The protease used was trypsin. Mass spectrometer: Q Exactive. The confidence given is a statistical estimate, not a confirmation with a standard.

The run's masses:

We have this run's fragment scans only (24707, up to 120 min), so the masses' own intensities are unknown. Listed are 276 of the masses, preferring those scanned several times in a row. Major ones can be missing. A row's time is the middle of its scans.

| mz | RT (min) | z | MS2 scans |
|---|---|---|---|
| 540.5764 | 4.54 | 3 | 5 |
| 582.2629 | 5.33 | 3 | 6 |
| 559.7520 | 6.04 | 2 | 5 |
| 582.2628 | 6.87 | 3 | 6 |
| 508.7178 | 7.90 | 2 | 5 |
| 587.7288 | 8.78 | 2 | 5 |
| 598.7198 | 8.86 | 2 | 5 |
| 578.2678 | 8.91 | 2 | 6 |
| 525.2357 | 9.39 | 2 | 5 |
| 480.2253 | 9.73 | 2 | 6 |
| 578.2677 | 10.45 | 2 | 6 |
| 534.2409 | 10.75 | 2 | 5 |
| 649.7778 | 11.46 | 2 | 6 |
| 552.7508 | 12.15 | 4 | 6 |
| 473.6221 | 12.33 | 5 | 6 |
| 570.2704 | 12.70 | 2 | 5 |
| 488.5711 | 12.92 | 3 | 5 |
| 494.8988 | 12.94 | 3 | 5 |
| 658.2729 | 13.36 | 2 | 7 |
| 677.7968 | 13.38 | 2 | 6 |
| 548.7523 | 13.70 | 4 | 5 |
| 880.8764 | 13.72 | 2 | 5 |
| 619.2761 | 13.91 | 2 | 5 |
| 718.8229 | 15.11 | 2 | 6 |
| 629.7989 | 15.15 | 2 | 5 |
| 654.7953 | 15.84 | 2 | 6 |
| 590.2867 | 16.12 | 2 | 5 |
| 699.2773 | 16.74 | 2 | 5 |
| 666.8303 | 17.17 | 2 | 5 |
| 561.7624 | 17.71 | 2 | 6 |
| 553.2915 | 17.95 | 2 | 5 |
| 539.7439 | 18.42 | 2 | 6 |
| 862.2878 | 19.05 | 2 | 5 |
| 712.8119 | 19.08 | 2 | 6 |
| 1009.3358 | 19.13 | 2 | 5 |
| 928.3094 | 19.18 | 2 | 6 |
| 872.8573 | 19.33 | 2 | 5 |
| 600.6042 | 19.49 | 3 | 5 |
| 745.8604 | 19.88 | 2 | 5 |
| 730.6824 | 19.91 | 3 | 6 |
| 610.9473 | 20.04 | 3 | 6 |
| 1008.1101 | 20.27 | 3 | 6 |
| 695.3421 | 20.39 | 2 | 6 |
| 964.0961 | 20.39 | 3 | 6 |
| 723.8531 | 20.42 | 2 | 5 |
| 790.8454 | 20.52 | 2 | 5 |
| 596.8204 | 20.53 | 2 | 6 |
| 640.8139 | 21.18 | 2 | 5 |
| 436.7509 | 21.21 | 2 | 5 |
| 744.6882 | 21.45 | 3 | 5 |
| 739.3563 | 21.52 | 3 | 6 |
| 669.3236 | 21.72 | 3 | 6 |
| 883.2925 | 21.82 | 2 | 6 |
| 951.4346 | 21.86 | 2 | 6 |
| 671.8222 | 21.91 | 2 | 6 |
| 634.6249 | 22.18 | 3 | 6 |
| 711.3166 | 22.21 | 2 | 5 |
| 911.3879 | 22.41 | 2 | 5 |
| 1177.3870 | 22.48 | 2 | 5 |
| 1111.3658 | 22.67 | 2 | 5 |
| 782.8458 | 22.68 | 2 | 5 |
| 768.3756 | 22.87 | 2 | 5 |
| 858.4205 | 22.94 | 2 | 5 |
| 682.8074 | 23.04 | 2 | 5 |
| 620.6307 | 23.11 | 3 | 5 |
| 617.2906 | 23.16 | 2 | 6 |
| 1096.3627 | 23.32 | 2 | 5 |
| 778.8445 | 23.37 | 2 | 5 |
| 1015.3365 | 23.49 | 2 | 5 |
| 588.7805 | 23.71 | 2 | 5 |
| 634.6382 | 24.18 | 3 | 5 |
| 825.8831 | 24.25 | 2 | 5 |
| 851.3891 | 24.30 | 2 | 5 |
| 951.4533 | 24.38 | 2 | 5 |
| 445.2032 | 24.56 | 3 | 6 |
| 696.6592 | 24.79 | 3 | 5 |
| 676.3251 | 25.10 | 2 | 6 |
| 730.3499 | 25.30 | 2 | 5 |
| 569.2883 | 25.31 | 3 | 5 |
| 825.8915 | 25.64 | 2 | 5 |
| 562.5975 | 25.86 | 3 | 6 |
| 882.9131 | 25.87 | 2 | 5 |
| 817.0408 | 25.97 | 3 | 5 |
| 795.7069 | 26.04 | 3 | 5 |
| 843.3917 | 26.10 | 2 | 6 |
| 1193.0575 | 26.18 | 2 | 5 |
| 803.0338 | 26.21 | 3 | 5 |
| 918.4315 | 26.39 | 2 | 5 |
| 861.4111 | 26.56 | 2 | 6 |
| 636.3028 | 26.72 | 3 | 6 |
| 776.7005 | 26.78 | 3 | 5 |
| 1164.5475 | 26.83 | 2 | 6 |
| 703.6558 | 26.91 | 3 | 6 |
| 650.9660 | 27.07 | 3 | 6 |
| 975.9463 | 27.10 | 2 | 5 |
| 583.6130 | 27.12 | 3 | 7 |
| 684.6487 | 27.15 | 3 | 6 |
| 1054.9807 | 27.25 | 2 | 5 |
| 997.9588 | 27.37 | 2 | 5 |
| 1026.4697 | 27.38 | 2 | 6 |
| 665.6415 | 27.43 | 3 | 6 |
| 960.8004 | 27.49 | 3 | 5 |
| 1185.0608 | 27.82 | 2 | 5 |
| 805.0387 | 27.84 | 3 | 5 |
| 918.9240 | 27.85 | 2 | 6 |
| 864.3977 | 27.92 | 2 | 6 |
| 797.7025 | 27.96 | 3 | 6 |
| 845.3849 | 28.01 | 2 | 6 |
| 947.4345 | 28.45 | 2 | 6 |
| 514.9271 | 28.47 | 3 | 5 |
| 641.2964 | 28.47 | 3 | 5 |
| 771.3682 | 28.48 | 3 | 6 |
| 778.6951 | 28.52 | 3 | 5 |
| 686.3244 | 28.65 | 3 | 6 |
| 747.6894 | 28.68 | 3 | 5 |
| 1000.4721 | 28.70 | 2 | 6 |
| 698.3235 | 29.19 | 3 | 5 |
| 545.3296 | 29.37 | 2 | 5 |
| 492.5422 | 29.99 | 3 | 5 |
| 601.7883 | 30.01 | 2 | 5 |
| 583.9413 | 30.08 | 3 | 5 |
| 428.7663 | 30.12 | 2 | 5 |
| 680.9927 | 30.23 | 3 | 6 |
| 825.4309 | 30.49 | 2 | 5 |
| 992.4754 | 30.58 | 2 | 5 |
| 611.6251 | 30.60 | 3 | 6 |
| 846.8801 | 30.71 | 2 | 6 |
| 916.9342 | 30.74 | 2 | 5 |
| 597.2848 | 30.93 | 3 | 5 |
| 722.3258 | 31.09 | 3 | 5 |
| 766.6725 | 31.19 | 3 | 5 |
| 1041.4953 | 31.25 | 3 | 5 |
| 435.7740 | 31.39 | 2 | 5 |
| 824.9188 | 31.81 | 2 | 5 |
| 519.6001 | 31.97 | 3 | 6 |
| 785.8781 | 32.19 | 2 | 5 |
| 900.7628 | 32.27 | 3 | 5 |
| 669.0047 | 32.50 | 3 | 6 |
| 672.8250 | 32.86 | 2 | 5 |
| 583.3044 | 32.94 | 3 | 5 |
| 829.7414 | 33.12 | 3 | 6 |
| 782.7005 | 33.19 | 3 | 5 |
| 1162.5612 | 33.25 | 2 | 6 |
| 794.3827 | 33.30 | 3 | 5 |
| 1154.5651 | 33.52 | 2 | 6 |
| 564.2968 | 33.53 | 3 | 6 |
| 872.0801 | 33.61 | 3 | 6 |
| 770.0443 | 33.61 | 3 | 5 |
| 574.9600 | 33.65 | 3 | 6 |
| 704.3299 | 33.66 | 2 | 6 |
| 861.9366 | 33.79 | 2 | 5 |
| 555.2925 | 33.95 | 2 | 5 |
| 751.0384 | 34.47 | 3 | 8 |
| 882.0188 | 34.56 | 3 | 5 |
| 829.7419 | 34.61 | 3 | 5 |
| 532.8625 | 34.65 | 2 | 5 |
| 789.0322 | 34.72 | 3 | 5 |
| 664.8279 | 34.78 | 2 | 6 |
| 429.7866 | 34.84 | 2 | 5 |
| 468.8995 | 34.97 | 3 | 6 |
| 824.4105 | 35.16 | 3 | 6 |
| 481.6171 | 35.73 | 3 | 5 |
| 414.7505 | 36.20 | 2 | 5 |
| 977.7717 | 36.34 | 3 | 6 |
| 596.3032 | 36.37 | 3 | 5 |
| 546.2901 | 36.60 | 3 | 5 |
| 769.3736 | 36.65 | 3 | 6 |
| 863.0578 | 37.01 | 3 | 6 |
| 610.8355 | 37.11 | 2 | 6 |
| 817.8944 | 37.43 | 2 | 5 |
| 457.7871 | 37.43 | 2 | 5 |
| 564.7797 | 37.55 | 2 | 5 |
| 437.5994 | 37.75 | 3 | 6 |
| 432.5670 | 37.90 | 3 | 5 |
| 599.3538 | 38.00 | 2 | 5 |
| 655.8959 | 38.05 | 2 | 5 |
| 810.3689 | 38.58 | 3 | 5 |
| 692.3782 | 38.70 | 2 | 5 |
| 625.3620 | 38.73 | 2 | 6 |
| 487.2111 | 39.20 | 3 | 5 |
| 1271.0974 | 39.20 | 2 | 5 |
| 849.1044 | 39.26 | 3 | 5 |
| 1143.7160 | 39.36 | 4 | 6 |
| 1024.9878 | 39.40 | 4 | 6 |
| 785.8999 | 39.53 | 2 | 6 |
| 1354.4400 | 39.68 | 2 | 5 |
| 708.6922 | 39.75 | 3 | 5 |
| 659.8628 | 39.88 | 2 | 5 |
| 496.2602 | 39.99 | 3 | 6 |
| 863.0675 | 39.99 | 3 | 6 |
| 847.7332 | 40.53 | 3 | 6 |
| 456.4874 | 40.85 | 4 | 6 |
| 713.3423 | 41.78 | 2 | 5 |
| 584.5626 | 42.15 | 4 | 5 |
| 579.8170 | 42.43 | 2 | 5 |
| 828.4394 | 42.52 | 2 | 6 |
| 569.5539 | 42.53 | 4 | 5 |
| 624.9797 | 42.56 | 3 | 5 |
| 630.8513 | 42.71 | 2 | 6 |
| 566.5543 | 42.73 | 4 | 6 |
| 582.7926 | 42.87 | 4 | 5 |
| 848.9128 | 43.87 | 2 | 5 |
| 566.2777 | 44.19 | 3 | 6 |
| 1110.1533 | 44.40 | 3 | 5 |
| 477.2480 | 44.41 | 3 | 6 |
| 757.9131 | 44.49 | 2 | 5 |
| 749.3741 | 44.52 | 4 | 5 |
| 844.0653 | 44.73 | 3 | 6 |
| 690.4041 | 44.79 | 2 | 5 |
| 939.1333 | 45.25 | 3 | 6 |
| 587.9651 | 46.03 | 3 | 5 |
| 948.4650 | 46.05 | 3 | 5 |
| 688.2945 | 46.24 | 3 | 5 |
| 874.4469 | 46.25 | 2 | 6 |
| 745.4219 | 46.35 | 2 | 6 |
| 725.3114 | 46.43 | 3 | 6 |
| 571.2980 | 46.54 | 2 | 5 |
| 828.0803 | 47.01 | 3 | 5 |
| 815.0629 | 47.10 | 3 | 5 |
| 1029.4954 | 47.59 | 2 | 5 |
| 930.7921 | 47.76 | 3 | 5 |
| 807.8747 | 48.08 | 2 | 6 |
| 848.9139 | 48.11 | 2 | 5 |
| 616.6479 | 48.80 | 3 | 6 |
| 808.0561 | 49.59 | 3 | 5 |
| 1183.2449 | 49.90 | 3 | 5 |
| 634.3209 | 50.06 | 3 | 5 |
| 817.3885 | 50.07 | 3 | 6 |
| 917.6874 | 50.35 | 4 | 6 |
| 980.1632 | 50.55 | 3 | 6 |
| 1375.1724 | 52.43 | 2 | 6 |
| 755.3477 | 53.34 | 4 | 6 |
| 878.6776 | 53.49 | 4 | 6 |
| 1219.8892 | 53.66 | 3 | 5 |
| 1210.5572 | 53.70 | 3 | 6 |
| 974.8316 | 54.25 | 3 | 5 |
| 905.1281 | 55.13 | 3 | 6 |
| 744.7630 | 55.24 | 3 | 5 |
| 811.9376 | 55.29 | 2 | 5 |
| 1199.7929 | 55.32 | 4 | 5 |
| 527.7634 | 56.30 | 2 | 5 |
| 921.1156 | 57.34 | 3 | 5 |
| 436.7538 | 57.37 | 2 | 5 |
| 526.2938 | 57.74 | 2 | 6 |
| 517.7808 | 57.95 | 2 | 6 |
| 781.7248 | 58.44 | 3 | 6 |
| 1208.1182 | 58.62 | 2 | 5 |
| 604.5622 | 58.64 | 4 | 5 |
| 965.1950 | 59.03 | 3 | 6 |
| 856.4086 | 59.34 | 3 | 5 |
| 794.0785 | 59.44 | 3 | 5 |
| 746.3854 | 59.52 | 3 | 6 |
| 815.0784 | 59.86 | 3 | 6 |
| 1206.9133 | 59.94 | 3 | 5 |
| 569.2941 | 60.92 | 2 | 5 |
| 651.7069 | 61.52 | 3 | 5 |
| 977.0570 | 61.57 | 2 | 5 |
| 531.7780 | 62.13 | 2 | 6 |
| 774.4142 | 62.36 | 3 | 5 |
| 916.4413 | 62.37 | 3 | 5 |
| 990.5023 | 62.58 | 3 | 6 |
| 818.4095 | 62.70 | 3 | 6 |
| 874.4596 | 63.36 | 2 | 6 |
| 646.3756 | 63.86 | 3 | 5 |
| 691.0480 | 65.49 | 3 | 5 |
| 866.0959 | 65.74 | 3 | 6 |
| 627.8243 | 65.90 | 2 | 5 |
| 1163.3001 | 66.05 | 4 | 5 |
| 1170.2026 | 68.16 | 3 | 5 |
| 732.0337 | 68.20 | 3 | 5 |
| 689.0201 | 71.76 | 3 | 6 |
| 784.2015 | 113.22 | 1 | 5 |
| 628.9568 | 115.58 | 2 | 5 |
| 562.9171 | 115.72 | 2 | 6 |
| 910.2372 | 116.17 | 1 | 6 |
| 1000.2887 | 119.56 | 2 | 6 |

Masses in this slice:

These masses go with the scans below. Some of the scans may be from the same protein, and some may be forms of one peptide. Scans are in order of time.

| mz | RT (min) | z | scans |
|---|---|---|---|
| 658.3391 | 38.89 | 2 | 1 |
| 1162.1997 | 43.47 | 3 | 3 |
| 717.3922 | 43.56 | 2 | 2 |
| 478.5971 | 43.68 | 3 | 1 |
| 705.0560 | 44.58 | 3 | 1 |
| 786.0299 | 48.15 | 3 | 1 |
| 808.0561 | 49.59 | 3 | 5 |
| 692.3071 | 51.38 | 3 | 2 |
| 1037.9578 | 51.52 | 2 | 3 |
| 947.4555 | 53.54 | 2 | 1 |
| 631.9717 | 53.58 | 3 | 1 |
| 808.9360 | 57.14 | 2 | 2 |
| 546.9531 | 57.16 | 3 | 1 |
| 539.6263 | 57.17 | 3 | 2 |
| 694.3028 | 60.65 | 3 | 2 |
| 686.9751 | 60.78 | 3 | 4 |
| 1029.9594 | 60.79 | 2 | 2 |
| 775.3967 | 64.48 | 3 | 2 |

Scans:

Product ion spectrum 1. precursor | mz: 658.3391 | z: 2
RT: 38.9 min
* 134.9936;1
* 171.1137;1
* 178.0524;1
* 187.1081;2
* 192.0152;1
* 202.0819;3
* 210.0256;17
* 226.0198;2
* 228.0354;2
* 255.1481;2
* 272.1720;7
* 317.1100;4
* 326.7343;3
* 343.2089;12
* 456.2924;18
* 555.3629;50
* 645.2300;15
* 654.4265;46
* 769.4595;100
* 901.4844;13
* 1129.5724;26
Shortlist: {"VSDNMDVVLAPR": 0.99}
Marked peaks:
* 134.9936;1 "none"
* 171.1137;1 "none"
* 178.0524;1 "none"
* 187.1081;2 "b2"
* 192.0152;1 "none"
* 202.0819;3 "none"
* 210.0256;17 "none"
* 226.0198;2 "none"
* 228.0354;2 "none"
* 255.1481;2 "y2-NH3"
* 272.1720;7 "y2"
* 317.1100;4 "int. SDN"
* 326.7343;3 "none"
* 343.2089;12 "y3"
* 456.2924;18 "y4"
* 555.3629;50 "y5"
* 645.2300;15 "none"
* 654.4265;46 "y6"
* 769.4595;100 "y7"
* 901.4844;13 "none"
* 1129.5724;26 "y10"

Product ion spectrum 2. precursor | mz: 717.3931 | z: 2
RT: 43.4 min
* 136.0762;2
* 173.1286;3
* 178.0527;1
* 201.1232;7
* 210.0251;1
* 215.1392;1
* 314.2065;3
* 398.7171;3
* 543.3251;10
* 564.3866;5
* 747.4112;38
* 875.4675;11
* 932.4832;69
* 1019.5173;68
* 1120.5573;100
Shortlist: {"SLITSGQGFGPTIR": 0.99}
Marked peaks:
* 136.0762;2 "none"
* 173.1286;3 "a2"
* 178.0527;1 "none"
* 201.1232;7 "b2"
* 210.0251;1 "none"
* 215.1392;1 "int. IT"
* 314.2065;3 "b3"
* 398.7171;3 "none"
* 543.3251;10 "y5"
* 564.3866;5 "none"
* 747.4112;38 "y7"
* 875.4675;11 "y8"
* 932.4832;69 "y9"
* 1019.5173;68 "y10"
* 1120.5573;100 "y11"

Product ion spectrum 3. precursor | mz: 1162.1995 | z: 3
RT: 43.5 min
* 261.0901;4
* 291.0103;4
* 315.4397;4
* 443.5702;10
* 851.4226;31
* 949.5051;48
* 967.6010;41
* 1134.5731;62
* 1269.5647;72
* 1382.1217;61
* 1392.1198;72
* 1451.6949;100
Shortlist: {"MEITETGWPSKGDENETGASTENAAAYNGNLVK": 0.60}
Marked peaks:
* 261.0901;4 "b2"
* 291.0103;4 "none"
* 315.4397;4 "none"
* 443.5702;10 "none"
* 851.4226;31 "none"
* 949.5051;48 "y9"
* 967.6010;41 "none"
* 1134.5731;62 "y11"
* 1269.5647;72 "none"
* 1382.1217;61 "y27-NH3(2+)"
* 1392.1198;72 "none"
* 1451.6949;100 "y14"

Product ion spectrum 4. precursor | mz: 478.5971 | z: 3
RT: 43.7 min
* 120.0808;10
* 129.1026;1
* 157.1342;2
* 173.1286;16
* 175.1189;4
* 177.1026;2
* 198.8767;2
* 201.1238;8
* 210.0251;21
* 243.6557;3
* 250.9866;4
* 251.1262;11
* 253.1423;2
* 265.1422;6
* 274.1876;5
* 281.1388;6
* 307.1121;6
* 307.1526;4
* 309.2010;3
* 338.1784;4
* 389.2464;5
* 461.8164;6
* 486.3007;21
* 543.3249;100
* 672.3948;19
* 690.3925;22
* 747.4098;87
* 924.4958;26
Same neutral mass as scan 2, at another charge and at about the same time. Recurring here: that scan's b2, y5 and y7.
Shortlist: {"SLITSGQGFGPTIR": 0.99}
Marked peaks:
* 120.0808;10 "imm(F)"
* 129.1026;1 "none"
* 157.1342;2 "none"
* 173.1286;16 "a2"
* 175.1189;4 "y1"
* 177.1026;2 "none"
* 198.8767;2 "none"
* 201.1238;8 "b2"
* 210.0251;21 "none"
* 243.6557;3 "y4(2+)"
* 250.9866;4 "none"
* 251.1262;11 "none"
* 253.1423;2 "none"
* 265.1422;6 "none"
* 274.1876;5 "none"
* 281.1388;6 "none"
* 307.1121;6 "none"
* 307.1526;4 "none"
* 309.2010;3 "none"
* 338.1784;4 "none"
* 389.2464;5 "y3"
* 461.8164;6 "none"
* 486.3007;21 "y4"
* 543.3249;100 "y5"
* 672.3948;19 "none"
* 690.3925;22 "y6"
* 747.4098;87 "y7"
* 924.4958;26 "none"

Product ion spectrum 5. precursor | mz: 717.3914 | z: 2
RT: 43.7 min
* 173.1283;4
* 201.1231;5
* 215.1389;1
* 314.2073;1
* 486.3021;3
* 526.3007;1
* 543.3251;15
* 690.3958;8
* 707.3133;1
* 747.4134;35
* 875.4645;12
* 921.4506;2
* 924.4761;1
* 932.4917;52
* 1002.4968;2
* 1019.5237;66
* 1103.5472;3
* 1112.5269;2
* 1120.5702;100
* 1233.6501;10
Same neutral mass as scan 4, in a different charge state and at about the same time. The peaks in common include scan 4's b2, y4, y5, y6 and y7.
Shortlist: {"SLITSGQGFGPTIR": 0.99}
Marked peaks:
* 173.1283;4 "a2"
* 201.1231;5 "b2"
* 215.1389;1 "int. IT"
* 314.2073;1 "b3"
* 486.3021;3 "y4"
* 526.3007;1 "y5-NH3"
* 543.3251;15 "y5"
* 690.3958;8 "y6"
* 707.3133;1 "none"
* 747.4134;35 "y7"
* 875.4645;12 "y8"
* 921.4506;2 "none"
* 924.4761;1 "none"
* 932.4917;52 "y9"
* 1002.4968;2 "y10-NH3"
* 1019.5237;66 "y10"
* 1103.5472;3 "y11-NH3"
* 1112.5269;2 "none"
* 1120.5702;100 "y11"
* 1233.6501;10 "y12"

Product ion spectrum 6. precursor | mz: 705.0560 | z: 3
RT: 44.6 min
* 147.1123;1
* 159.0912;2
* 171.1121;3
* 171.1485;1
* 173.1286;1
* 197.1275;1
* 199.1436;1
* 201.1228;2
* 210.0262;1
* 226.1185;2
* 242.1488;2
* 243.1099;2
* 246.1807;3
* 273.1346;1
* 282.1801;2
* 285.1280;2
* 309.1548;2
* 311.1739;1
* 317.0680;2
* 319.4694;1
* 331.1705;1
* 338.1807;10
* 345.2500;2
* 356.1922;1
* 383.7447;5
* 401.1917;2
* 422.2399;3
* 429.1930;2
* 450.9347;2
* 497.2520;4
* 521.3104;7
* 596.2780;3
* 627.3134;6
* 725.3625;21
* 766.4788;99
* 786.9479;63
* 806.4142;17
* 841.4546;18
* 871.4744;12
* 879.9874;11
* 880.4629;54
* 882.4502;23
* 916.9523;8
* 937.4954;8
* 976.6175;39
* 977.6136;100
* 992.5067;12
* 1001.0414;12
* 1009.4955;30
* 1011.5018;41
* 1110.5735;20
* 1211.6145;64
Shortlist: {"IGANWGTQATHPLPPNIVVK": 0.90}
Marked peaks:
* 147.1123;1 "y1"
* 159.0912;2 "imm(W)"
* 171.1121;3 "b2"
* 171.1485;1 "none"
* 173.1286;1 "y3(2+)"
* 197.1275;1 "none"
* 199.1436;1 "none"
* 201.1228;2 "none"
* 210.0262;1 "none"
* 226.1185;2 "none"
* 242.1488;2 "b3"
* 243.1099;2 "int. GAN"
* 246.1807;3 "y2"
* 273.1346;1 "none"
* 282.1801;2 "none"
* 285.1280;2 "none"
* 309.1548;2 "int. PPN"
* 311.1739;1 "none"
* 317.0680;2 "none"
* 319.4694;1 "none"
* 331.1705;1 "none"
* 338.1807;10 "b4-H2O"
* 345.2500;2 "y3"
* 356.1922;1 "b4"
* 383.7447;5 "y7(2+)"
* 401.1917;2 "none"
* 422.2399;3 "int. LPPN"
* 429.1930;2 "none"
* 450.9347;2 "none"
* 497.2520;4 "none"
* 521.3104;7 "int. PPNIV"
* 596.2780;3 "none"
* 627.3134;6 "none"
* 725.3625;21 "none"
* 766.4788;99 "y7"
* 786.9479;63 "none"
* 806.4142;17 "none"
* 841.4546;18 "none"
* 871.4744;12 "none"
* 879.9874;11 "none"
* 880.4629;54 "none"
* 882.4502;23 "none"
* 916.9523;8 "none"
* 937.4954;8 "none"
* 976.6175;39 "y9"
* 977.6136;100 "none"
* 992.5067;12 "none"
* 1001.0414;12 "none"
* 1009.4955;30 "none"
* 1011.5018;41 "none"
* 1110.5735;20 "none"
* 1211.6145;64 "none"

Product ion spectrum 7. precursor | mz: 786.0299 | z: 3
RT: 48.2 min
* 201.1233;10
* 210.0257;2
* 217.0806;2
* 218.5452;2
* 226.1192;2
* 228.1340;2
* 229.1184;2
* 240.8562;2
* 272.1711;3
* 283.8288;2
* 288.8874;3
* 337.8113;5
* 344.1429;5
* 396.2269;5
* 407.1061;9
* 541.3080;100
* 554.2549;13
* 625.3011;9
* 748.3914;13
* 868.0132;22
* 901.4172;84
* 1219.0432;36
Shortlist: {"DMC(+57.02)PQNVDPTIAINMDPATPR": 0.60}
Marked peaks:
* 201.1233;10 "none"
* 210.0257;2 "none"
* 217.0806;2 "none"
* 218.5452;2 "none"
* 226.1192;2 "int. PQ"
* 228.1340;2 "int. IN"
* 229.1184;2 "none"
* 240.8562;2 "none"
* 272.1711;3 "y2"
* 283.8288;2 "none"
* 288.8874;3 "none"
* 337.8113;5 "none"
* 344.1429;5 "none"
* 396.2269;5 "none"
* 407.1061;9 "b3"
* 541.3080;100 "y5"
* 554.2549;13 "int. PQNVD"
* 625.3011;9 "none"
* 748.3914;13 "none"
* 868.0132;22 "none"
* 901.4172;84 "y8"
* 1219.0432;36 "none"

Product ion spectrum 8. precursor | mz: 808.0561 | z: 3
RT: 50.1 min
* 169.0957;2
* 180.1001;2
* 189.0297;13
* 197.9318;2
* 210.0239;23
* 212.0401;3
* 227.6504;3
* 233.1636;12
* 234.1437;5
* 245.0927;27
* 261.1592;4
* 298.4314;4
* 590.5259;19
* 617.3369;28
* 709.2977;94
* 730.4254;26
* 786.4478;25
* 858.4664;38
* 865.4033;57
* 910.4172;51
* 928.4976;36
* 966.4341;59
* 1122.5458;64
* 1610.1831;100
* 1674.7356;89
Shortlist: {"RFLEALQSYSNFGTVGSTDDSK": 0.90}
Marked peaks:
* 169.0957;2 "none"
* 180.1001;2 "none"
* 189.0297;13 "none"
* 197.9318;2 "none"
* 210.0239;23 "none"
* 212.0401;3 "none"
* 227.6504;3 "none"
* 233.1636;12 "int. FL-CO"
* 234.1437;5 "y2"
* 245.0927;27 "none"
* 261.1592;4 "int. FL"
* 298.4314;4 "none"
* 590.5259;19 "none"
* 617.3369;28 "b5"
* 709.2977;94 "y7"
* 730.4254;26 "b6"
* 786.4478;25 "none"
* 858.4664;38 "none"
* 865.4033;57 "none"
* 910.4172;51 "none"
* 928.4976;36 "none"
* 966.4341;59 "y10"
* 1122.5458;64 "none"
* 1610.1831;100 "none"
* 1674.7356;89 "none"

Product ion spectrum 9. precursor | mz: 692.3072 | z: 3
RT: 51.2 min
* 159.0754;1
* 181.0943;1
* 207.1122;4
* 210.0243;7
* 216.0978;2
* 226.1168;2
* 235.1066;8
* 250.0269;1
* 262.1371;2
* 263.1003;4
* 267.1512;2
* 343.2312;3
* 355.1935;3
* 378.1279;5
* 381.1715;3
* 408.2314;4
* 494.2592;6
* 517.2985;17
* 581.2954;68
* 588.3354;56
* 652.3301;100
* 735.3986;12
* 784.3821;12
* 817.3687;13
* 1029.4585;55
Shortlist: {"YASSQSQFFDDFASSM(+15.99)IK": 0.90}
Marked peaks:
* 159.0754;1 "int. AS"
* 181.0943;1 "none"
* 207.1122;4 "a2"
* 210.0243;7 "none"
* 216.0978;2 "int. SQ"
* 226.1168;2 "none"
* 235.1066;8 "b2"
* 250.0269;1 "none"
* 262.1371;2 "none"
* 263.1003;4 "int. FD"
* 267.1512;2 "none"
* 343.2312;3 "y3-CH4SO"
* 355.1935;3 "none"
* 378.1279;5 "int. FDD"
* 381.1715;3 "none"
* 408.2314;4 "none"
* 494.2592;6 "y4"
* 517.2985;17 "y5-CH4SO"
* 581.2954;68 "y5"
* 588.3354;56 "y6-CH4SO"
* 652.3301;100 "y6"
* 735.3986;12 "y7-CH4SO"
* 784.3821;12 "none"
* 817.3687;13 "none"
* 1029.4585;55 "y9"

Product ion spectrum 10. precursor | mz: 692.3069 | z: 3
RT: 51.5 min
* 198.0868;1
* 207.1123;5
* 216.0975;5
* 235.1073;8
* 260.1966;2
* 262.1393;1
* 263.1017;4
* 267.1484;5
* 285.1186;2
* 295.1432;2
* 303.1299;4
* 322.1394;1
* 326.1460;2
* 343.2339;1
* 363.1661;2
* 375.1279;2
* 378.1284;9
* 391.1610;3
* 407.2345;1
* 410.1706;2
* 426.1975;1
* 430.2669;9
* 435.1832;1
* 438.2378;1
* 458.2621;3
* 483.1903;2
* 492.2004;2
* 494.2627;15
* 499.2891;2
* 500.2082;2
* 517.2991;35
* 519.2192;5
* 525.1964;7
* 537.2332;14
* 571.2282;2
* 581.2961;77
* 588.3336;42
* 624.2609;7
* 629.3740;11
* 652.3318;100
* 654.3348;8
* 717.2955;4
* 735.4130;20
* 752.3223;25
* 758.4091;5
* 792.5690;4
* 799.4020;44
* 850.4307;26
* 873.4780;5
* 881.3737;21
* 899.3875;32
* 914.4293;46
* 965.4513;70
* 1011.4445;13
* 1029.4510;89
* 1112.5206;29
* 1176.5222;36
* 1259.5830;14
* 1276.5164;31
Same precursor as scan 9 and at about the same time. Shared peaks include that scan's b2, y4, y5, y6 and y9.
Shortlist: {"YASSQSQFFDDFASSM(+15.99)IK": 0.99}
Marked peaks:
* 198.0868;1 "int. SQ-H2O"
* 207.1123;5 "a2"
* 216.0975;5 "int. SQ"
* 235.1073;8 "b2"
* 260.1966;2 "y2"
* 262.1393;1 "none"
* 263.1017;4 "int. FD"
* 267.1484;5 "int. FF-CO"
* 285.1186;2 "int. SSQ-H2O"
* 295.1432;2 "int. FF"
* 303.1299;4 "int. SSQ"
* 322.1394;1 "b3"
* 326.1460;2 "none"
* 343.2339;1 "y3-CH4SO"
* 363.1661;2 "int. SQF"
* 375.1279;2 "none"
* 378.1284;9 "int. FDD"
* 391.1610;3 "b4-H2O"
* 407.2345;1 "y3"
* 410.1706;2 "int. FFD"
* 426.1975;1 "none"
* 430.2669;9 "y4-CH4SO"
* 435.1832;1 "none"
* 438.2378;1 "none"
* 458.2621;3 "none"
* 483.1903;2 "none"
* 492.2004;2 "none"
* 494.2627;15 "y4"
* 499.2891;2 "none"
* 500.2082;2 "none"
* 517.2991;35 "y5-CH4SO"
* 519.2192;5 "b5-H2O"
* 525.1964;7 "int. FFDD"
* 537.2332;14 "b5"
* 571.2282;2 "none"
* 581.2961;77 "y5"
* 588.3336;42 "y6-CH4SO"
* 624.2609;7 "b6"
* 629.3740;11 "none"
* 652.3318;100 "y6"
* 654.3348;8 "none"
* 717.2955;4 "none"
* 735.4130;20 "none"
* 752.3223;25 "b7"
* 758.4091;5 "none"
* 792.5690;4 "none"
* 799.4020;44 "y7"
* 850.4307;26 "y8-CH4SO"
* 873.4780;5 "none"
* 881.3737;21 "b8-H2O"
* 899.3875;32 "b8"
* 914.4293;46 "y8"
* 965.4513;70 "y9-CH4SO"
* 1011.4445;13 "y9-H2O"
* 1029.4510;89 "y9"
* 1112.5206;29 "y10-CH4SO"
* 1176.5222;36 "y10"
* 1259.5830;14 "none"
* 1276.5164;31 "b11"

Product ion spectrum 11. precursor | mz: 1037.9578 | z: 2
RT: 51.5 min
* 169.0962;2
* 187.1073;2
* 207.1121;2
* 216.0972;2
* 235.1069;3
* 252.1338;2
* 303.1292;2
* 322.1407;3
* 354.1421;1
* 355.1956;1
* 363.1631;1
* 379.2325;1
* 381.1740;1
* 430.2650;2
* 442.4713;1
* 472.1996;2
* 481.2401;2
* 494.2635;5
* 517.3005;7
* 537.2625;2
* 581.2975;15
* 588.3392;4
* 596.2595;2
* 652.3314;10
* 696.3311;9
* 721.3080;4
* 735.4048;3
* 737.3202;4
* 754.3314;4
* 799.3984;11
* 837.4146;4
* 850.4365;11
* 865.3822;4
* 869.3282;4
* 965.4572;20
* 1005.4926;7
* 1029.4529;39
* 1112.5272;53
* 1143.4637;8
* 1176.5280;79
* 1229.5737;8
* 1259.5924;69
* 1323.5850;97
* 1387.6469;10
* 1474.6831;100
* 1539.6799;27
The same neutral mass as scan 9, in a different charge state and at about the same time. The peaks in common include that scan's b2, y4, y5, y6 and y9.
Shortlist: {"YASSQSQFFDDFASSM(+15.99)IK": 0.99}
Marked peaks:
* 169.0962;2 "none"
* 187.1073;2 "none"
* 207.1121;2 "a2"
* 216.0972;2 "int. SQ"
* 235.1069;3 "b2"
* 252.1338;2 "none"
* 303.1292;2 "int. SSQ"
* 322.1407;3 "b3"
* 354.1421;1 "none"
* 355.1956;1 "none"
* 363.1631;1 "int. SQF"
* 379.2325;1 "none"
* 381.1740;1 "none"
* 430.2650;2 "y4-CH4SO"
* 442.4713;1 "none"
* 472.1996;2 "none"
* 481.2401;2 "none"
* 494.2635;5 "y4"
* 517.3005;7 "y5-CH4SO"
* 537.2625;2 "none"
* 581.2975;15 "y5"
* 588.3392;4 "none"
* 596.2595;2 "none"
* 652.3314;10 "y6"
* 696.3311;9 "none"
* 721.3080;4 "none"
* 735.4048;3 "y7-CH4SO"
* 737.3202;4 "none"
* 754.3314;4 "none"
* 799.3984;11 "y7"
* 837.4146;4 "none"
* 850.4365;11 "none"
* 865.3822;4 "none"
* 869.3282;4 "none"
* 965.4572;20 "y9-CH4SO"
* 1005.4926;7 "none"
* 1029.4529;39 "y9"
* 1112.5272;53 "y10-CH4SO"
* 1143.4637;8 "b10-H2O"
* 1176.5280;79 "y10"
* 1229.5737;8 "none"
* 1259.5924;69 "y11-CH4SO"
* 1323.5850;97 "y11"
* 1387.6469;10 "y12-CH4SO"
* 1474.6831;100 "y13-CH4SO"
* 1539.6799;27 "none"

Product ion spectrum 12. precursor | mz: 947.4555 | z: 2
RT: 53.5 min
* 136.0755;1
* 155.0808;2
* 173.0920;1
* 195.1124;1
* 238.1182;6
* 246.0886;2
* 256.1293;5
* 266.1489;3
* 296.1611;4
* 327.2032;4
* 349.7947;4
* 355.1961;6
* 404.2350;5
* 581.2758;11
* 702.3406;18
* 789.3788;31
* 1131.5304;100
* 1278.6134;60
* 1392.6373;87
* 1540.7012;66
Shortlist: {"GPTVFNFGDGLSYTQYK": 0.99}
Marked peaks:
* 136.0755;1 "imm(Y)"
* 155.0808;2 "b2"
* 173.0920;1 "none"
* 195.1124;1 "none"
* 238.1182;6 "b3-H2O"
* 246.0886;2 "none"
* 256.1293;5 "b3"
* 266.1489;3 "none"
* 296.1611;4 "none"
* 327.2032;4 "a4"
* 349.7947;4 "none"
* 355.1961;6 "b4"
* 404.2350;5 "none"
* 581.2758;11 "none"
* 702.3406;18 "y5"
* 789.3788;31 "y6"
* 1131.5304;100 "y10"
* 1278.6134;60 "y11"
* 1392.6373;87 "y12"
* 1540.7012;66 "none"

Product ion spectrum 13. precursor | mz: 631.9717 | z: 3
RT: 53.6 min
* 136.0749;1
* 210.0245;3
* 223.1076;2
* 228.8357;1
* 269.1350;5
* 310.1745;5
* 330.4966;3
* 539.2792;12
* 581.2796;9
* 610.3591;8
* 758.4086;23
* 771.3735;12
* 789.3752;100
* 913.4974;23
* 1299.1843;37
Shortlist: {"GPTVFNFGDGLSYTQYK": 0.60}
Marked peaks:
* 136.0749;1 "imm(Y)"
* 210.0245;3 "none"
* 223.1076;2 "none"
* 228.8357;1 "none"
* 269.1350;5 "none"
* 310.1745;5 "y2"
* 330.4966;3 "none"
* 539.2792;12 "y4"
* 581.2796;9 "none"
* 610.3591;8 "none"
* 758.4086;23 "none"
* 771.3735;12 "y6-H2O"
* 789.3752;100 "y6"
* 913.4974;23 "none"
* 1299.1843;37 "none"

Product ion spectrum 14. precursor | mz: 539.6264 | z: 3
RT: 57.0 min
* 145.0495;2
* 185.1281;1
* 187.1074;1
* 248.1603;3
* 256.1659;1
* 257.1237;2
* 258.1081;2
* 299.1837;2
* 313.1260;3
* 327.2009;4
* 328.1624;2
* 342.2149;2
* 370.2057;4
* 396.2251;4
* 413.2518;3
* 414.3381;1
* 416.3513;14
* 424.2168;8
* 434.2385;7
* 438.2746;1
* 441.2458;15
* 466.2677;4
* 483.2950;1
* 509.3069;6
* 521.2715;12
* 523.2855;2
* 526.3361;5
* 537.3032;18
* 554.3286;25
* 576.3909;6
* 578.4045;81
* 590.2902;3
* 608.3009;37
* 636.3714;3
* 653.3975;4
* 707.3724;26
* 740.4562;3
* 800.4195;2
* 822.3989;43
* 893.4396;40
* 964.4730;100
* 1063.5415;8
Shortlist: {"LAAANIVAADVSSWTK": 0.99}
Marked peaks:
* 145.0495;2 "none"
* 185.1281;1 "b2"
* 187.1074;1 "int. VS"
* 248.1603;3 "y2"
* 256.1659;1 "b3"
* 257.1237;2 "int. AAN"
* 258.1081;2 "int. AAD"
* 299.1837;2 "none"
* 313.1260;3 "none"
* 327.2009;4 "b4"
* 328.1624;2 "int. AAAN"
* 342.2149;2 "none"
* 370.2057;4 "int. AANI"
* 396.2251;4 "none"
* 413.2518;3 "a5"
* 414.3381;1 "none"
* 416.3513;14 "none"
* 424.2168;8 "b5-NH3"
* 434.2385;7 "y3"
* 438.2746;1 "none"
* 441.2458;15 "b5"
* 466.2677;4 "none"
* 483.2950;1 "none"
* 509.3069;6 "none"
* 521.2715;12 "y4"
* 523.2855;2 "none"
* 526.3361;5 "a6"
* 537.3032;18 "b6-NH3"
* 554.3286;25 "b6"
* 576.3909;6 "none"
* 578.4045;81 "none"
* 590.2902;3 "y5-H2O"
* 608.3009;37 "y5"
* 636.3714;3 "b7-NH3"
* 653.3975;4 "b7"
* 707.3724;26 "y6"
* 740.4562;3 "none"
* 800.4195;2 "none"
* 822.3989;43 "y7"
* 893.4396;40 "y8"
* 964.4730;100 "y9"
* 1063.5415;8 "y10"

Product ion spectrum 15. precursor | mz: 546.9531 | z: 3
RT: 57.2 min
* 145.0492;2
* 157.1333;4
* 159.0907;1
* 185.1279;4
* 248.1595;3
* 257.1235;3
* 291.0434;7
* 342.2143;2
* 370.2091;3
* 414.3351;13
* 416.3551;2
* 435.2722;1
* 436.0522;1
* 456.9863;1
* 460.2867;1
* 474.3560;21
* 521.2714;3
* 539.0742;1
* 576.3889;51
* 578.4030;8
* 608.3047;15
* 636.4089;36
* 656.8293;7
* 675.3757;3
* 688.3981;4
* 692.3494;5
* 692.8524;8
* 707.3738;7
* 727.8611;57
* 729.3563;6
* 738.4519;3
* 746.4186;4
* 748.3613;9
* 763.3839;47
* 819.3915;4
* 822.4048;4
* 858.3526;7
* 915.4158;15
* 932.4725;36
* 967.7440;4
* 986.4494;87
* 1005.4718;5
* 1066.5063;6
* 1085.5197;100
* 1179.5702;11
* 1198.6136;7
Relative to scan 14, this peptide measures about 21.98 Da heavier. The peaks in common include scan 14's b2, y2, y4, y5 and y6. Moved by the same mass: that scan's y8 to 915.4158, y9 to 986.4494, y10 to 1085.5197.
Shortlist: {"LAAANIVAADVSSWTK with a sodium ion in place of a proton (+21.982 Da) (unlocalised)": 0.90}
Marked peaks:
* 145.0492;2 "none"
* 157.1333;4 "a2"
* 159.0907;1 "imm(W)"
* 185.1279;4 "b2"
* 248.1595;3 "y2"
* 257.1235;3 "int. AAN"
* 291.0434;7 "none"
* 342.2143;2 "none"
* 370.2091;3 "int. AANI"
* 414.3351;13 "none"
* 416.3551;2 "none"
* 435.2722;1 "none"
* 436.0522;1 "none"
* 456.9863;1 "none"
* 460.2867;1 "none"
* 474.3560;21 "none"
* 521.2714;3 "y4"
* 539.0742;1 "none"
* 576.3889;51 "none"
* 578.4030;8 "none"
* 608.3047;15 "y5"
* 636.4089;36 "none"
* 656.8293;7 "y12(2+)"
* 675.3757;3 "none"
* 688.3981;4 "none"
* 692.3494;5 "y13(2+)"
* 692.8524;8 "y13(2+)+i"
* 707.3738;7 "y6"
* 727.8611;57 "y14(2+)"
* 729.3563;6 "none"
* 738.4519;3 "none"
* 746.4186;4 "none"
* 748.3613;9 "none"
* 763.3839;47 "y15(2+)"
* 819.3915;4 "none"
* 822.4048;4 "none"
* 858.3526;7 "none"
* 915.4158;15 "y8"
* 932.4725;36 "b10"
* 967.7440;4 "none"
* 986.4494;87 "y9"
* 1005.4718;5 "none"
* 1066.5063;6 "none"
* 1085.5197;100 "y10"
* 1179.5702;11 "none"
* 1198.6136;7 "y11"

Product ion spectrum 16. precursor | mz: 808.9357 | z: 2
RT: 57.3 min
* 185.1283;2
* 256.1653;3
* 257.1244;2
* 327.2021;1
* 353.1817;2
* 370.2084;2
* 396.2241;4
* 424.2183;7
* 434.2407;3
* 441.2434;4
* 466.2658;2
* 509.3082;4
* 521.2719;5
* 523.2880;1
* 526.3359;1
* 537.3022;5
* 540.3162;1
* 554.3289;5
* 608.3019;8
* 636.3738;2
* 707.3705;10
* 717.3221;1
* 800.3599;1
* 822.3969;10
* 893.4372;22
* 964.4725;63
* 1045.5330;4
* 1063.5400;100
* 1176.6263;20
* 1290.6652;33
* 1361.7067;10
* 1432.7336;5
Same neutral mass as scan 14, at another charge and at about the same time. Shared peaks include that scan's y3, y4, y5, y6, y7, y8, y9 and y10.
Shortlist: {"LAAANIVAADVSSWTK": 0.99}
Marked peaks:
* 185.1283;2 "b2"
* 256.1653;3 "b3"
* 257.1244;2 "int. AAN"
* 327.2021;1 "b4"
* 353.1817;2 "none"
* 370.2084;2 "int. AANI"
* 396.2241;4 "none"
* 424.2183;7 "b5-NH3"
* 434.2407;3 "y3"
* 441.2434;4 "b5"
* 466.2658;2 "none"
* 509.3082;4 "none"
* 521.2719;5 "y4"
* 523.2880;1 "none"
* 526.3359;1 "a6"
* 537.3022;5 "b6-NH3"
* 540.3162;1 "none"
* 554.3289;5 "b6"
* 608.3019;8 "y5"
* 636.3738;2 "b7-NH3"
* 707.3705;10 "y6"
* 717.3221;1 "none"
* 800.3599;1 "none"
* 822.3969;10 "y7"
* 893.4372;22 "y8"
* 964.4725;63 "y9"
* 1045.5330;4 "y10-H2O"
* 1063.5400;100 "y10"
* 1176.6263;20 "y11"
* 1290.6652;33 "y12"
* 1361.7067;10 "y13"
* 1432.7336;5 "y14"

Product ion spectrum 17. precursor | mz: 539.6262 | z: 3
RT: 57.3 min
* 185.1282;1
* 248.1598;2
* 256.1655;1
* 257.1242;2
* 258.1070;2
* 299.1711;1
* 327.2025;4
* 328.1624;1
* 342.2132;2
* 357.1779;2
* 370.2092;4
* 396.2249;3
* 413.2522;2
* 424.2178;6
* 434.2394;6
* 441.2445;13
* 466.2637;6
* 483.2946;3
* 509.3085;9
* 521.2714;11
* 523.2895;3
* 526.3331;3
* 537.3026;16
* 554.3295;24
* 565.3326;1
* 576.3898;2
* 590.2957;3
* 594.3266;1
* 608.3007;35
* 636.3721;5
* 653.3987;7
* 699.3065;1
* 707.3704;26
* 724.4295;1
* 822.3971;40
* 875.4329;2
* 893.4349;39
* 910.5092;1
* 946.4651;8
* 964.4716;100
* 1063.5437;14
The same neutral mass as scan 16, at another charge and at about the same time. Shared peaks include that scan's y3, y4, y5, y6, y7, y8, y9 and y10.
Shortlist: {"LAAANIVAADVSSWTK": 0.99}
Marked peaks:
* 185.1282;1 "b2"
* 248.1598;2 "y2"
* 256.1655;1 "b3"
* 257.1242;2 "int. AAN"
* 258.1070;2 "int. AAD"
* 299.1711;1 "int. ANI"
* 327.2025;4 "b4"
* 328.1624;1 "int. AAAN"
* 342.2132;2 "none"
* 357.1779;2 "int. VAAD"
* 370.2092;4 "int. AANI"
* 396.2249;3 "none"
* 413.2522;2 "a5"
* 424.2178;6 "b5-NH3"
* 434.2394;6 "y3"
* 441.2445;13 "b5"
* 466.2637;6 "none"
* 483.2946;3 "none"
* 509.3085;9 "none"
* 521.2714;11 "y4"
* 523.2895;3 "none"
* 526.3331;3 "a6"
* 537.3026;16 "b6-NH3"
* 554.3295;24 "b6"
* 565.3326;1 "none"
* 576.3898;2 "none"
* 590.2957;3 "y5-H2O"
* 594.3266;1 "none"
* 608.3007;35 "y5"
* 636.3721;5 "b7-NH3"
* 653.3987;7 "b7"
* 699.3065;1 "none"
* 707.3704;26 "y6"
* 724.4295;1 "b8"
* 822.3971;40 "y7"
* 875.4329;2 "y8-H2O"
* 893.4349;39 "y8"
* 910.5092;1 "none"
* 946.4651;8 "y9-H2O"
* 964.4716;100 "y9"
* 1063.5437;14 "y10"

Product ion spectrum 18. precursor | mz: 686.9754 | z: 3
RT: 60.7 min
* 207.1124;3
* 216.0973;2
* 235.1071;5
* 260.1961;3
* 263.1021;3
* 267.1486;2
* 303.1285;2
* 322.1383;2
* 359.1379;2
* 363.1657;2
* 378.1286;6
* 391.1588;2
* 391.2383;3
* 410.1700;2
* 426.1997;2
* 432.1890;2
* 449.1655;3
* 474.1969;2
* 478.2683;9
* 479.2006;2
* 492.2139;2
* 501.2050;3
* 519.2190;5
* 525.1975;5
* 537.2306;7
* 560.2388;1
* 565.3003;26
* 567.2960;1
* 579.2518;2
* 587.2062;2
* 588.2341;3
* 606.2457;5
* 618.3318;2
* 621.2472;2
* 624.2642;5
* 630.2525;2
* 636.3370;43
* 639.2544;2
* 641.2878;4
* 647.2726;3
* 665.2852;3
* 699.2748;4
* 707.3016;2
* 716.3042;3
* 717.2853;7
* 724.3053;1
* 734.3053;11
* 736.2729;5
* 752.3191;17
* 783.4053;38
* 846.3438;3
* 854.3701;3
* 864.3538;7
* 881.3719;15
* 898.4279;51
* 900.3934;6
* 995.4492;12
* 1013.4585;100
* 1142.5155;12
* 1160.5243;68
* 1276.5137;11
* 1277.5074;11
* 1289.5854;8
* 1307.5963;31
Against scan 10, this peptide measures about 15.99 Da lighter. Shared peaks include scan 10's b2, b3, b5, b6, b7, b11 and y2. Moved by the same mass: that scan's y3 to 391.2383, y4 to 478.2683, y5 to 565.3003, y6 to 636.3370, y7 to 783.4053.
Shortlist: {"YASSQSQFFDDFASSMIK": 0.99}
Marked peaks:
* 207.1124;3 "a2"
* 216.0973;2 "int. SQ"
* 235.1071;5 "b2"
* 260.1961;3 "y2"
* 263.1021;3 "int. FD"
* 267.1486;2 "none"
* 303.1285;2 "int. SSQ"
* 322.1383;2 "b3"
* 359.1379;2 "none"
* 363.1657;2 "int. SQF"
* 378.1286;6 "int. FDD"
* 391.1588;2 "b4-H2O"
* 391.2383;3 "y3"
* 410.1700;2 "int. FFD"
* 426.1997;2 "none"
* 432.1890;2 "none"
* 449.1655;3 "int. DDFA"
* 474.1969;2 "none"
* 478.2683;9 "y4"
* 479.2006;2 "none"
* 492.2139;2 "none"
* 501.2050;3 "none"
* 519.2190;5 "b5-H2O"
* 525.1975;5 "int. FFDD"
* 537.2306;7 "b5"
* 560.2388;1 "none"
* 565.3003;26 "y5"
* 567.2960;1 "none"
* 579.2518;2 "none"
* 587.2062;2 "none"
* 588.2341;3 "none"
* 606.2457;5 "b6-H2O"
* 618.3318;2 "y6-H2O"
* 621.2472;2 "none"
* 624.2642;5 "b6"
* 630.2525;2 "none"
* 636.3370;43 "y6"
* 639.2544;2 "none"
* 641.2878;4 "none"
* 647.2726;3 "none"
* 665.2852;3 "none"
* 699.2748;4 "none"
* 707.3016;2 "none"
* 716.3042;3 "none"
* 717.2853;7 "none"
* 724.3053;1 "none"
* 734.3053;11 "b7-H2O"
* 736.2729;5 "none"
* 752.3191;17 "b7"
* 783.4053;38 "y7"
* 846.3438;3 "none"
* 854.3701;3 "none"
* 864.3538;7 "none"
* 881.3719;15 "b8-H2O"
* 898.4279;51 "y8"
* 900.3934;6 "none"
* 995.4492;12 "y9-H2O"
* 1013.4585;100 "y9"
* 1142.5155;12 "y10-H2O"
* 1160.5243;68 "y10"
* 1276.5137;11 "b11"
* 1277.5074;11 "b11+i"
* 1289.5854;8 "y11-H2O"
* 1307.5963;31 "y11"

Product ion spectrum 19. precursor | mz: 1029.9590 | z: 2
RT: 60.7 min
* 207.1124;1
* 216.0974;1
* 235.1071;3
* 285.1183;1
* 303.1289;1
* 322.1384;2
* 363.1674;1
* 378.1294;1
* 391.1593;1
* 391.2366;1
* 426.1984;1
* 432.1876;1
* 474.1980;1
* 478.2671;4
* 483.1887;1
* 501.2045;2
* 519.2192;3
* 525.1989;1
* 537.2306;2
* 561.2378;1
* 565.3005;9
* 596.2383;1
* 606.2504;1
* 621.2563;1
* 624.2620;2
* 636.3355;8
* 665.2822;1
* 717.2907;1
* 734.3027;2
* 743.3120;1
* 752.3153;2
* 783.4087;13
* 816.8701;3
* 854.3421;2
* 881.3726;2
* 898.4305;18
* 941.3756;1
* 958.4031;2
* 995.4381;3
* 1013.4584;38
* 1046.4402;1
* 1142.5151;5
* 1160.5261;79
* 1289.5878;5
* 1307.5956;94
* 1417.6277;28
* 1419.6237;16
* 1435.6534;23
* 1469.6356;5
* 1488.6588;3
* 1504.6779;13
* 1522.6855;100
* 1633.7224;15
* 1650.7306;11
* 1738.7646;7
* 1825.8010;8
The same neutral mass as scan 18, at another charge and at about the same time. Shared peaks include scan 18's y4, y5, y6, y7, y8, y9, y10 and y11.
Shortlist: {"YASSQSQFFDDFASSMIK": 0.99}
Marked peaks:
* 207.1124;1 "a2"
* 216.0974;1 "int. SQ"
* 235.1071;3 "b2"
* 285.1183;1 "int. SSQ-H2O"
* 303.1289;1 "int. SSQ"
* 322.1384;2 "b3"
* 363.1674;1 "int. SQF"
* 378.1294;1 "int. FDD"
* 391.1593;1 "b4-H2O"
* 391.2366;1 "y3"
* 426.1984;1 "none"
* 432.1876;1 "none"
* 474.1980;1 "none"
* 478.2671;4 "y4"
* 483.1887;1 "none"
* 501.2045;2 "none"
* 519.2192;3 "b5-H2O"
* 525.1989;1 "int. FFDD"
* 537.2306;2 "b5"
* 561.2378;1 "none"
* 565.3005;9 "y5"
* 596.2383;1 "none"
* 606.2504;1 "b6-H2O"
* 621.2563;1 "none"
* 624.2620;2 "b6"
* 636.3355;8 "y6"
* 665.2822;1 "none"
* 717.2907;1 "none"
* 734.3027;2 "b7-H2O"
* 743.3120;1 "none"
* 752.3153;2 "b7"
* 783.4087;13 "y7"
* 816.8701;3 "y14-H2O(2+)"
* 854.3421;2 "none"
* 881.3726;2 "b8-H2O"
* 898.4305;18 "y8"
* 941.3756;1 "none"
* 958.4031;2 "none"
* 995.4381;3 "y9-H2O"
* 1013.4584;38 "y9"
* 1046.4402;1 "none"
* 1142.5151;5 "y10-H2O"
* 1160.5261;79 "y10"
* 1289.5878;5 "y11-H2O"
* 1307.5956;94 "y11"
* 1417.6277;28 "none"
* 1419.6237;16 "none"
* 1435.6534;23 "y12"
* 1469.6356;5 "none"
* 1488.6588;3 "none"
* 1504.6779;13 "y13-H2O"
* 1522.6855;100 "y13"
* 1633.7224;15 "y14-NH3"
* 1650.7306;11 "y14"
* 1738.7646;7 "none"
* 1825.8010;8 "none"

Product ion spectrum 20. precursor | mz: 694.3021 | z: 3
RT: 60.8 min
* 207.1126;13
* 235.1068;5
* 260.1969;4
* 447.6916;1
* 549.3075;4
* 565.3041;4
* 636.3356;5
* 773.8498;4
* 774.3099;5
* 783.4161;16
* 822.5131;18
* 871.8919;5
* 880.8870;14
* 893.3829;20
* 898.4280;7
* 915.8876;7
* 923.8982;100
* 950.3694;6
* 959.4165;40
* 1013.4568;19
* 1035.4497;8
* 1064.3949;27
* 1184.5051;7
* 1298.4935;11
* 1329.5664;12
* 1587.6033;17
Relative to scan 18, this peptide measures about 21.98 Da heavier. Shared peaks include scan 18's b2, y2, y5, y6, y7 and y8. Shifted by that mass: scan 18's b11 to 1298.4935, y9 to 1035.4497, y11 to 1329.5664.
Shortlist: {"YASSQSQFFDDFASSMIK + a sodium ion in place of a proton (+21.982 Da) (site open)": 0.90}
Marked peaks:
* 207.1126;13 "a2"
* 235.1068;5 "b2"
* 260.1969;4 "y2"
* 447.6916;1 "none"
* 549.3075;4 "none"
* 565.3041;4 "y5"
* 636.3356;5 "y6"
* 773.8498;4 "none"
* 774.3099;5 "none"
* 783.4161;16 "y7"
* 822.5131;18 "none"
* 871.8919;5 "none"
* 880.8870;14 "none"
* 893.3829;20 "none"
* 898.4280;7 "y8"
* 915.8876;7 "none"
* 923.8982;100 "y16(2+)"
* 950.3694;6 "none"
* 959.4165;40 "y17(2+)"
* 1013.4568;19 "none"
* 1035.4497;8 "y9"
* 1064.3949;27 "none"
* 1184.5051;7 "none"
* 1298.4935;11 "b11"
* 1329.5664;12 "y11"
* 1587.6033;17 "none"

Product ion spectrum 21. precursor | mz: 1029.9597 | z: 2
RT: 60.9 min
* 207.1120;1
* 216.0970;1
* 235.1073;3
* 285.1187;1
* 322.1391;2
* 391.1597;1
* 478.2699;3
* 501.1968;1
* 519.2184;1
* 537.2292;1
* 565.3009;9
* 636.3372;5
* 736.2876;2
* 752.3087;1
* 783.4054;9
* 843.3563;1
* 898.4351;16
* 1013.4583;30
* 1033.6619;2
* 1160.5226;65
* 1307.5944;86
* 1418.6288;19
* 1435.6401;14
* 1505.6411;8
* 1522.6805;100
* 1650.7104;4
The same neutral mass as scan 18, in a different charge state and at about the same time. Shared peaks include scan 18's y4, y5, y6, y7, y8, y9, y10 and y11.
Shortlist: {"YASSQSQFFDDFASSMIK": 0.99}
Marked peaks:
* 207.1120;1 "a2"
* 216.0970;1 "int. SQ"
* 235.1073;3 "b2"
* 285.1187;1 "none"
* 322.1391;2 "b3"
* 391.1597;1 "b4-H2O"
* 478.2699;3 "y4"
* 501.1968;1 "none"
* 519.2184;1 "b5-H2O"
* 537.2292;1 "b5"
* 565.3009;9 "y5"
* 636.3372;5 "y6"
* 736.2876;2 "none"
* 752.3087;1 "none"
* 783.4054;9 "y7"
* 843.3563;1 "none"
* 898.4351;16 "y8"
* 1013.4583;30 "y9"
* 1033.6619;2 "none"
* 1160.5226;65 "y10"
* 1307.5944;86 "y11"
* 1418.6288;19 "y12-NH3"
* 1435.6401;14 "none"
* 1505.6411;8 "none"
* 1522.6805;100 "y13"
* 1650.7104;4 "none"

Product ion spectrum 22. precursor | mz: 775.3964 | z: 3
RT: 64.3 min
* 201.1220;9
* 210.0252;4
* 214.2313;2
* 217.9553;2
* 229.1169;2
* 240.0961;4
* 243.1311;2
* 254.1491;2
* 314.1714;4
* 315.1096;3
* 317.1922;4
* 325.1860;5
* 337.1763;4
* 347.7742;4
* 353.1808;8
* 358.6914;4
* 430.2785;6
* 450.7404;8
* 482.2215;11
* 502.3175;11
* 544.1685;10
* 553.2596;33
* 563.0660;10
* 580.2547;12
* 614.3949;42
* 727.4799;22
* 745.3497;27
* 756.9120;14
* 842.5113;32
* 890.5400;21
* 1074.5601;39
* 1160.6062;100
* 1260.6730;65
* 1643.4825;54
Shortlist: {"(-17.03)-QQIEAVC(+57.02)PGVVSC(+57.02)ADILALAAR": 0.99}
Marked peaks:
* 201.1220;9 "int. DI-CO"
* 210.0252;4 "none"
* 214.2313;2 "none"
* 217.9553;2 "none"
* 229.1169;2 "int. DI"
* 240.0961;4 "b2"
* 243.1311;2 "int. IE"
* 254.1491;2 "int. PGV"
* 314.1714;4 "int. IEA"
* 315.1096;3 "int. C(+57.02)PG"
* 317.1922;4 "y3"
* 325.1860;5 "a3"
* 337.1763;4 "none"
* 347.7742;4 "none"
* 353.1808;8 "b3"
* 358.6914;4 "none"
* 430.2785;6 "y4"
* 450.7404;8 "none"
* 482.2215;11 "b4"
* 502.3175;11 "none"
* 544.1685;10 "none"
* 553.2596;33 "b5"
* 563.0660;10 "none"
* 580.2547;12 "none"
* 614.3949;42 "y6"
* 727.4799;22 "y7"
* 745.3497;27 "none"
* 756.9120;14 "y15(2+)"
* 842.5113;32 "y8"
* 890.5400;21 "none"
* 1074.5601;39 "none"
* 1160.6062;100 "y11"
* 1260.6730;65 "none"
* 1643.4825;54 "none"

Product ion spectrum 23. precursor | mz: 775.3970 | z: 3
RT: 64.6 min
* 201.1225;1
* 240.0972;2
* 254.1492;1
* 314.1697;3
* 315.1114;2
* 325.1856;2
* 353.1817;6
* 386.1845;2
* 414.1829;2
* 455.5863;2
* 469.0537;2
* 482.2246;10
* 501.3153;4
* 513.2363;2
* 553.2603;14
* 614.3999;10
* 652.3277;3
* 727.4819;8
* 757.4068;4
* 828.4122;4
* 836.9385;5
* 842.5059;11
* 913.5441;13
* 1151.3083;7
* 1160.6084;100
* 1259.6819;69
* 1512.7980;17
Same precursor as scan 22 and at about the same time. Recurring here: that scan's b2, b3, b4, b5, y6, y7, y8 and y11.
Shortlist: {"(-17.03)-QQIEAVC(+57.02)PGVVSC(+57.02)ADILALAAR": 0.99}
Marked peaks:
* 201.1225;1 "none"
* 240.0972;2 "b2"
* 254.1492;1 "int. PGV"
* 314.1697;3 "int. IEA"
* 315.1114;2 "int. C(+57.02)PG"
* 325.1856;2 "a3"
* 353.1817;6 "b3"
* 386.1845;2 "none"
* 414.1829;2 "int. VC(+57.02)PG"
* 455.5863;2 "none"
* 469.0537;2 "none"
* 482.2246;10 "b4"
* 501.3153;4 "y5"
* 513.2363;2 "none"
* 553.2603;14 "b5"
* 614.3999;10 "y6"
* 652.3277;3 "b6"
* 727.4819;8 "y7"
* 757.4068;4 "none"
* 828.4122;4 "y16-NH3(2+)"
* 836.9385;5 "y16(2+)"
* 842.5059;11 "y8"
* 913.5441;13 "y9"
* 1151.3083;7 "none"
* 1160.6084;100 "y11"
* 1259.6819;69 "y12"
* 1512.7980;17 "y15"

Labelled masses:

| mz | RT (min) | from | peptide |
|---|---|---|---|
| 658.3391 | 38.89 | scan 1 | VSDNMDVVLAPR |
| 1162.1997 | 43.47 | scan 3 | MEITETGWPSKGDENETGASTENAAAYNGNLVK (uncertain) |
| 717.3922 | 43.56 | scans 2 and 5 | SLITSGQGFGPTIR |
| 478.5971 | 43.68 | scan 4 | SLITSGQGFGPTIR |
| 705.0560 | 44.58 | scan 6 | IGANWGTQATHPLPPNIVVK |
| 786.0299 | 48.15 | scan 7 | DMC(+57.02)PQNVDPTIAINMDPATPR (uncertain) |
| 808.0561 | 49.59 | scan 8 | RFLEALQSYSNFGTVGSTDDSK |
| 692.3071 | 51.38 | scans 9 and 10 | YASSQSQFFDDFASSM(+15.99)IK |
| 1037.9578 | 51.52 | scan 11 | YASSQSQFFDDFASSM(+15.99)IK |
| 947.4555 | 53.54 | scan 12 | GPTVFNFGDGLSYTQYK |
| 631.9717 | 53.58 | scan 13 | GPTVFNFGDGLSYTQYK (uncertain) |
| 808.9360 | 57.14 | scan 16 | LAAANIVAADVSSWTK |
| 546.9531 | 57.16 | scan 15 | LAAANIVAADVSSWTK + a sodium ion in place of a proton (+21.982 Da) (site open) |
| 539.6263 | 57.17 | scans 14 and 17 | LAAANIVAADVSSWTK |
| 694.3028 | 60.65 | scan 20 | YASSQSQFFDDFASSMIK with a sodium ion in place of a proton (+21.982 Da) (unlocalised) |
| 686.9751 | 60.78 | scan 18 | YASSQSQFFDDFASSMIK |
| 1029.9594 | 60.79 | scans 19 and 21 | YASSQSQFFDDFASSMIK |
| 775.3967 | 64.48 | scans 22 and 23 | (-17.03)-QQIEAVC(+57.02)PGVVSC(+57.02)ADILALAAR |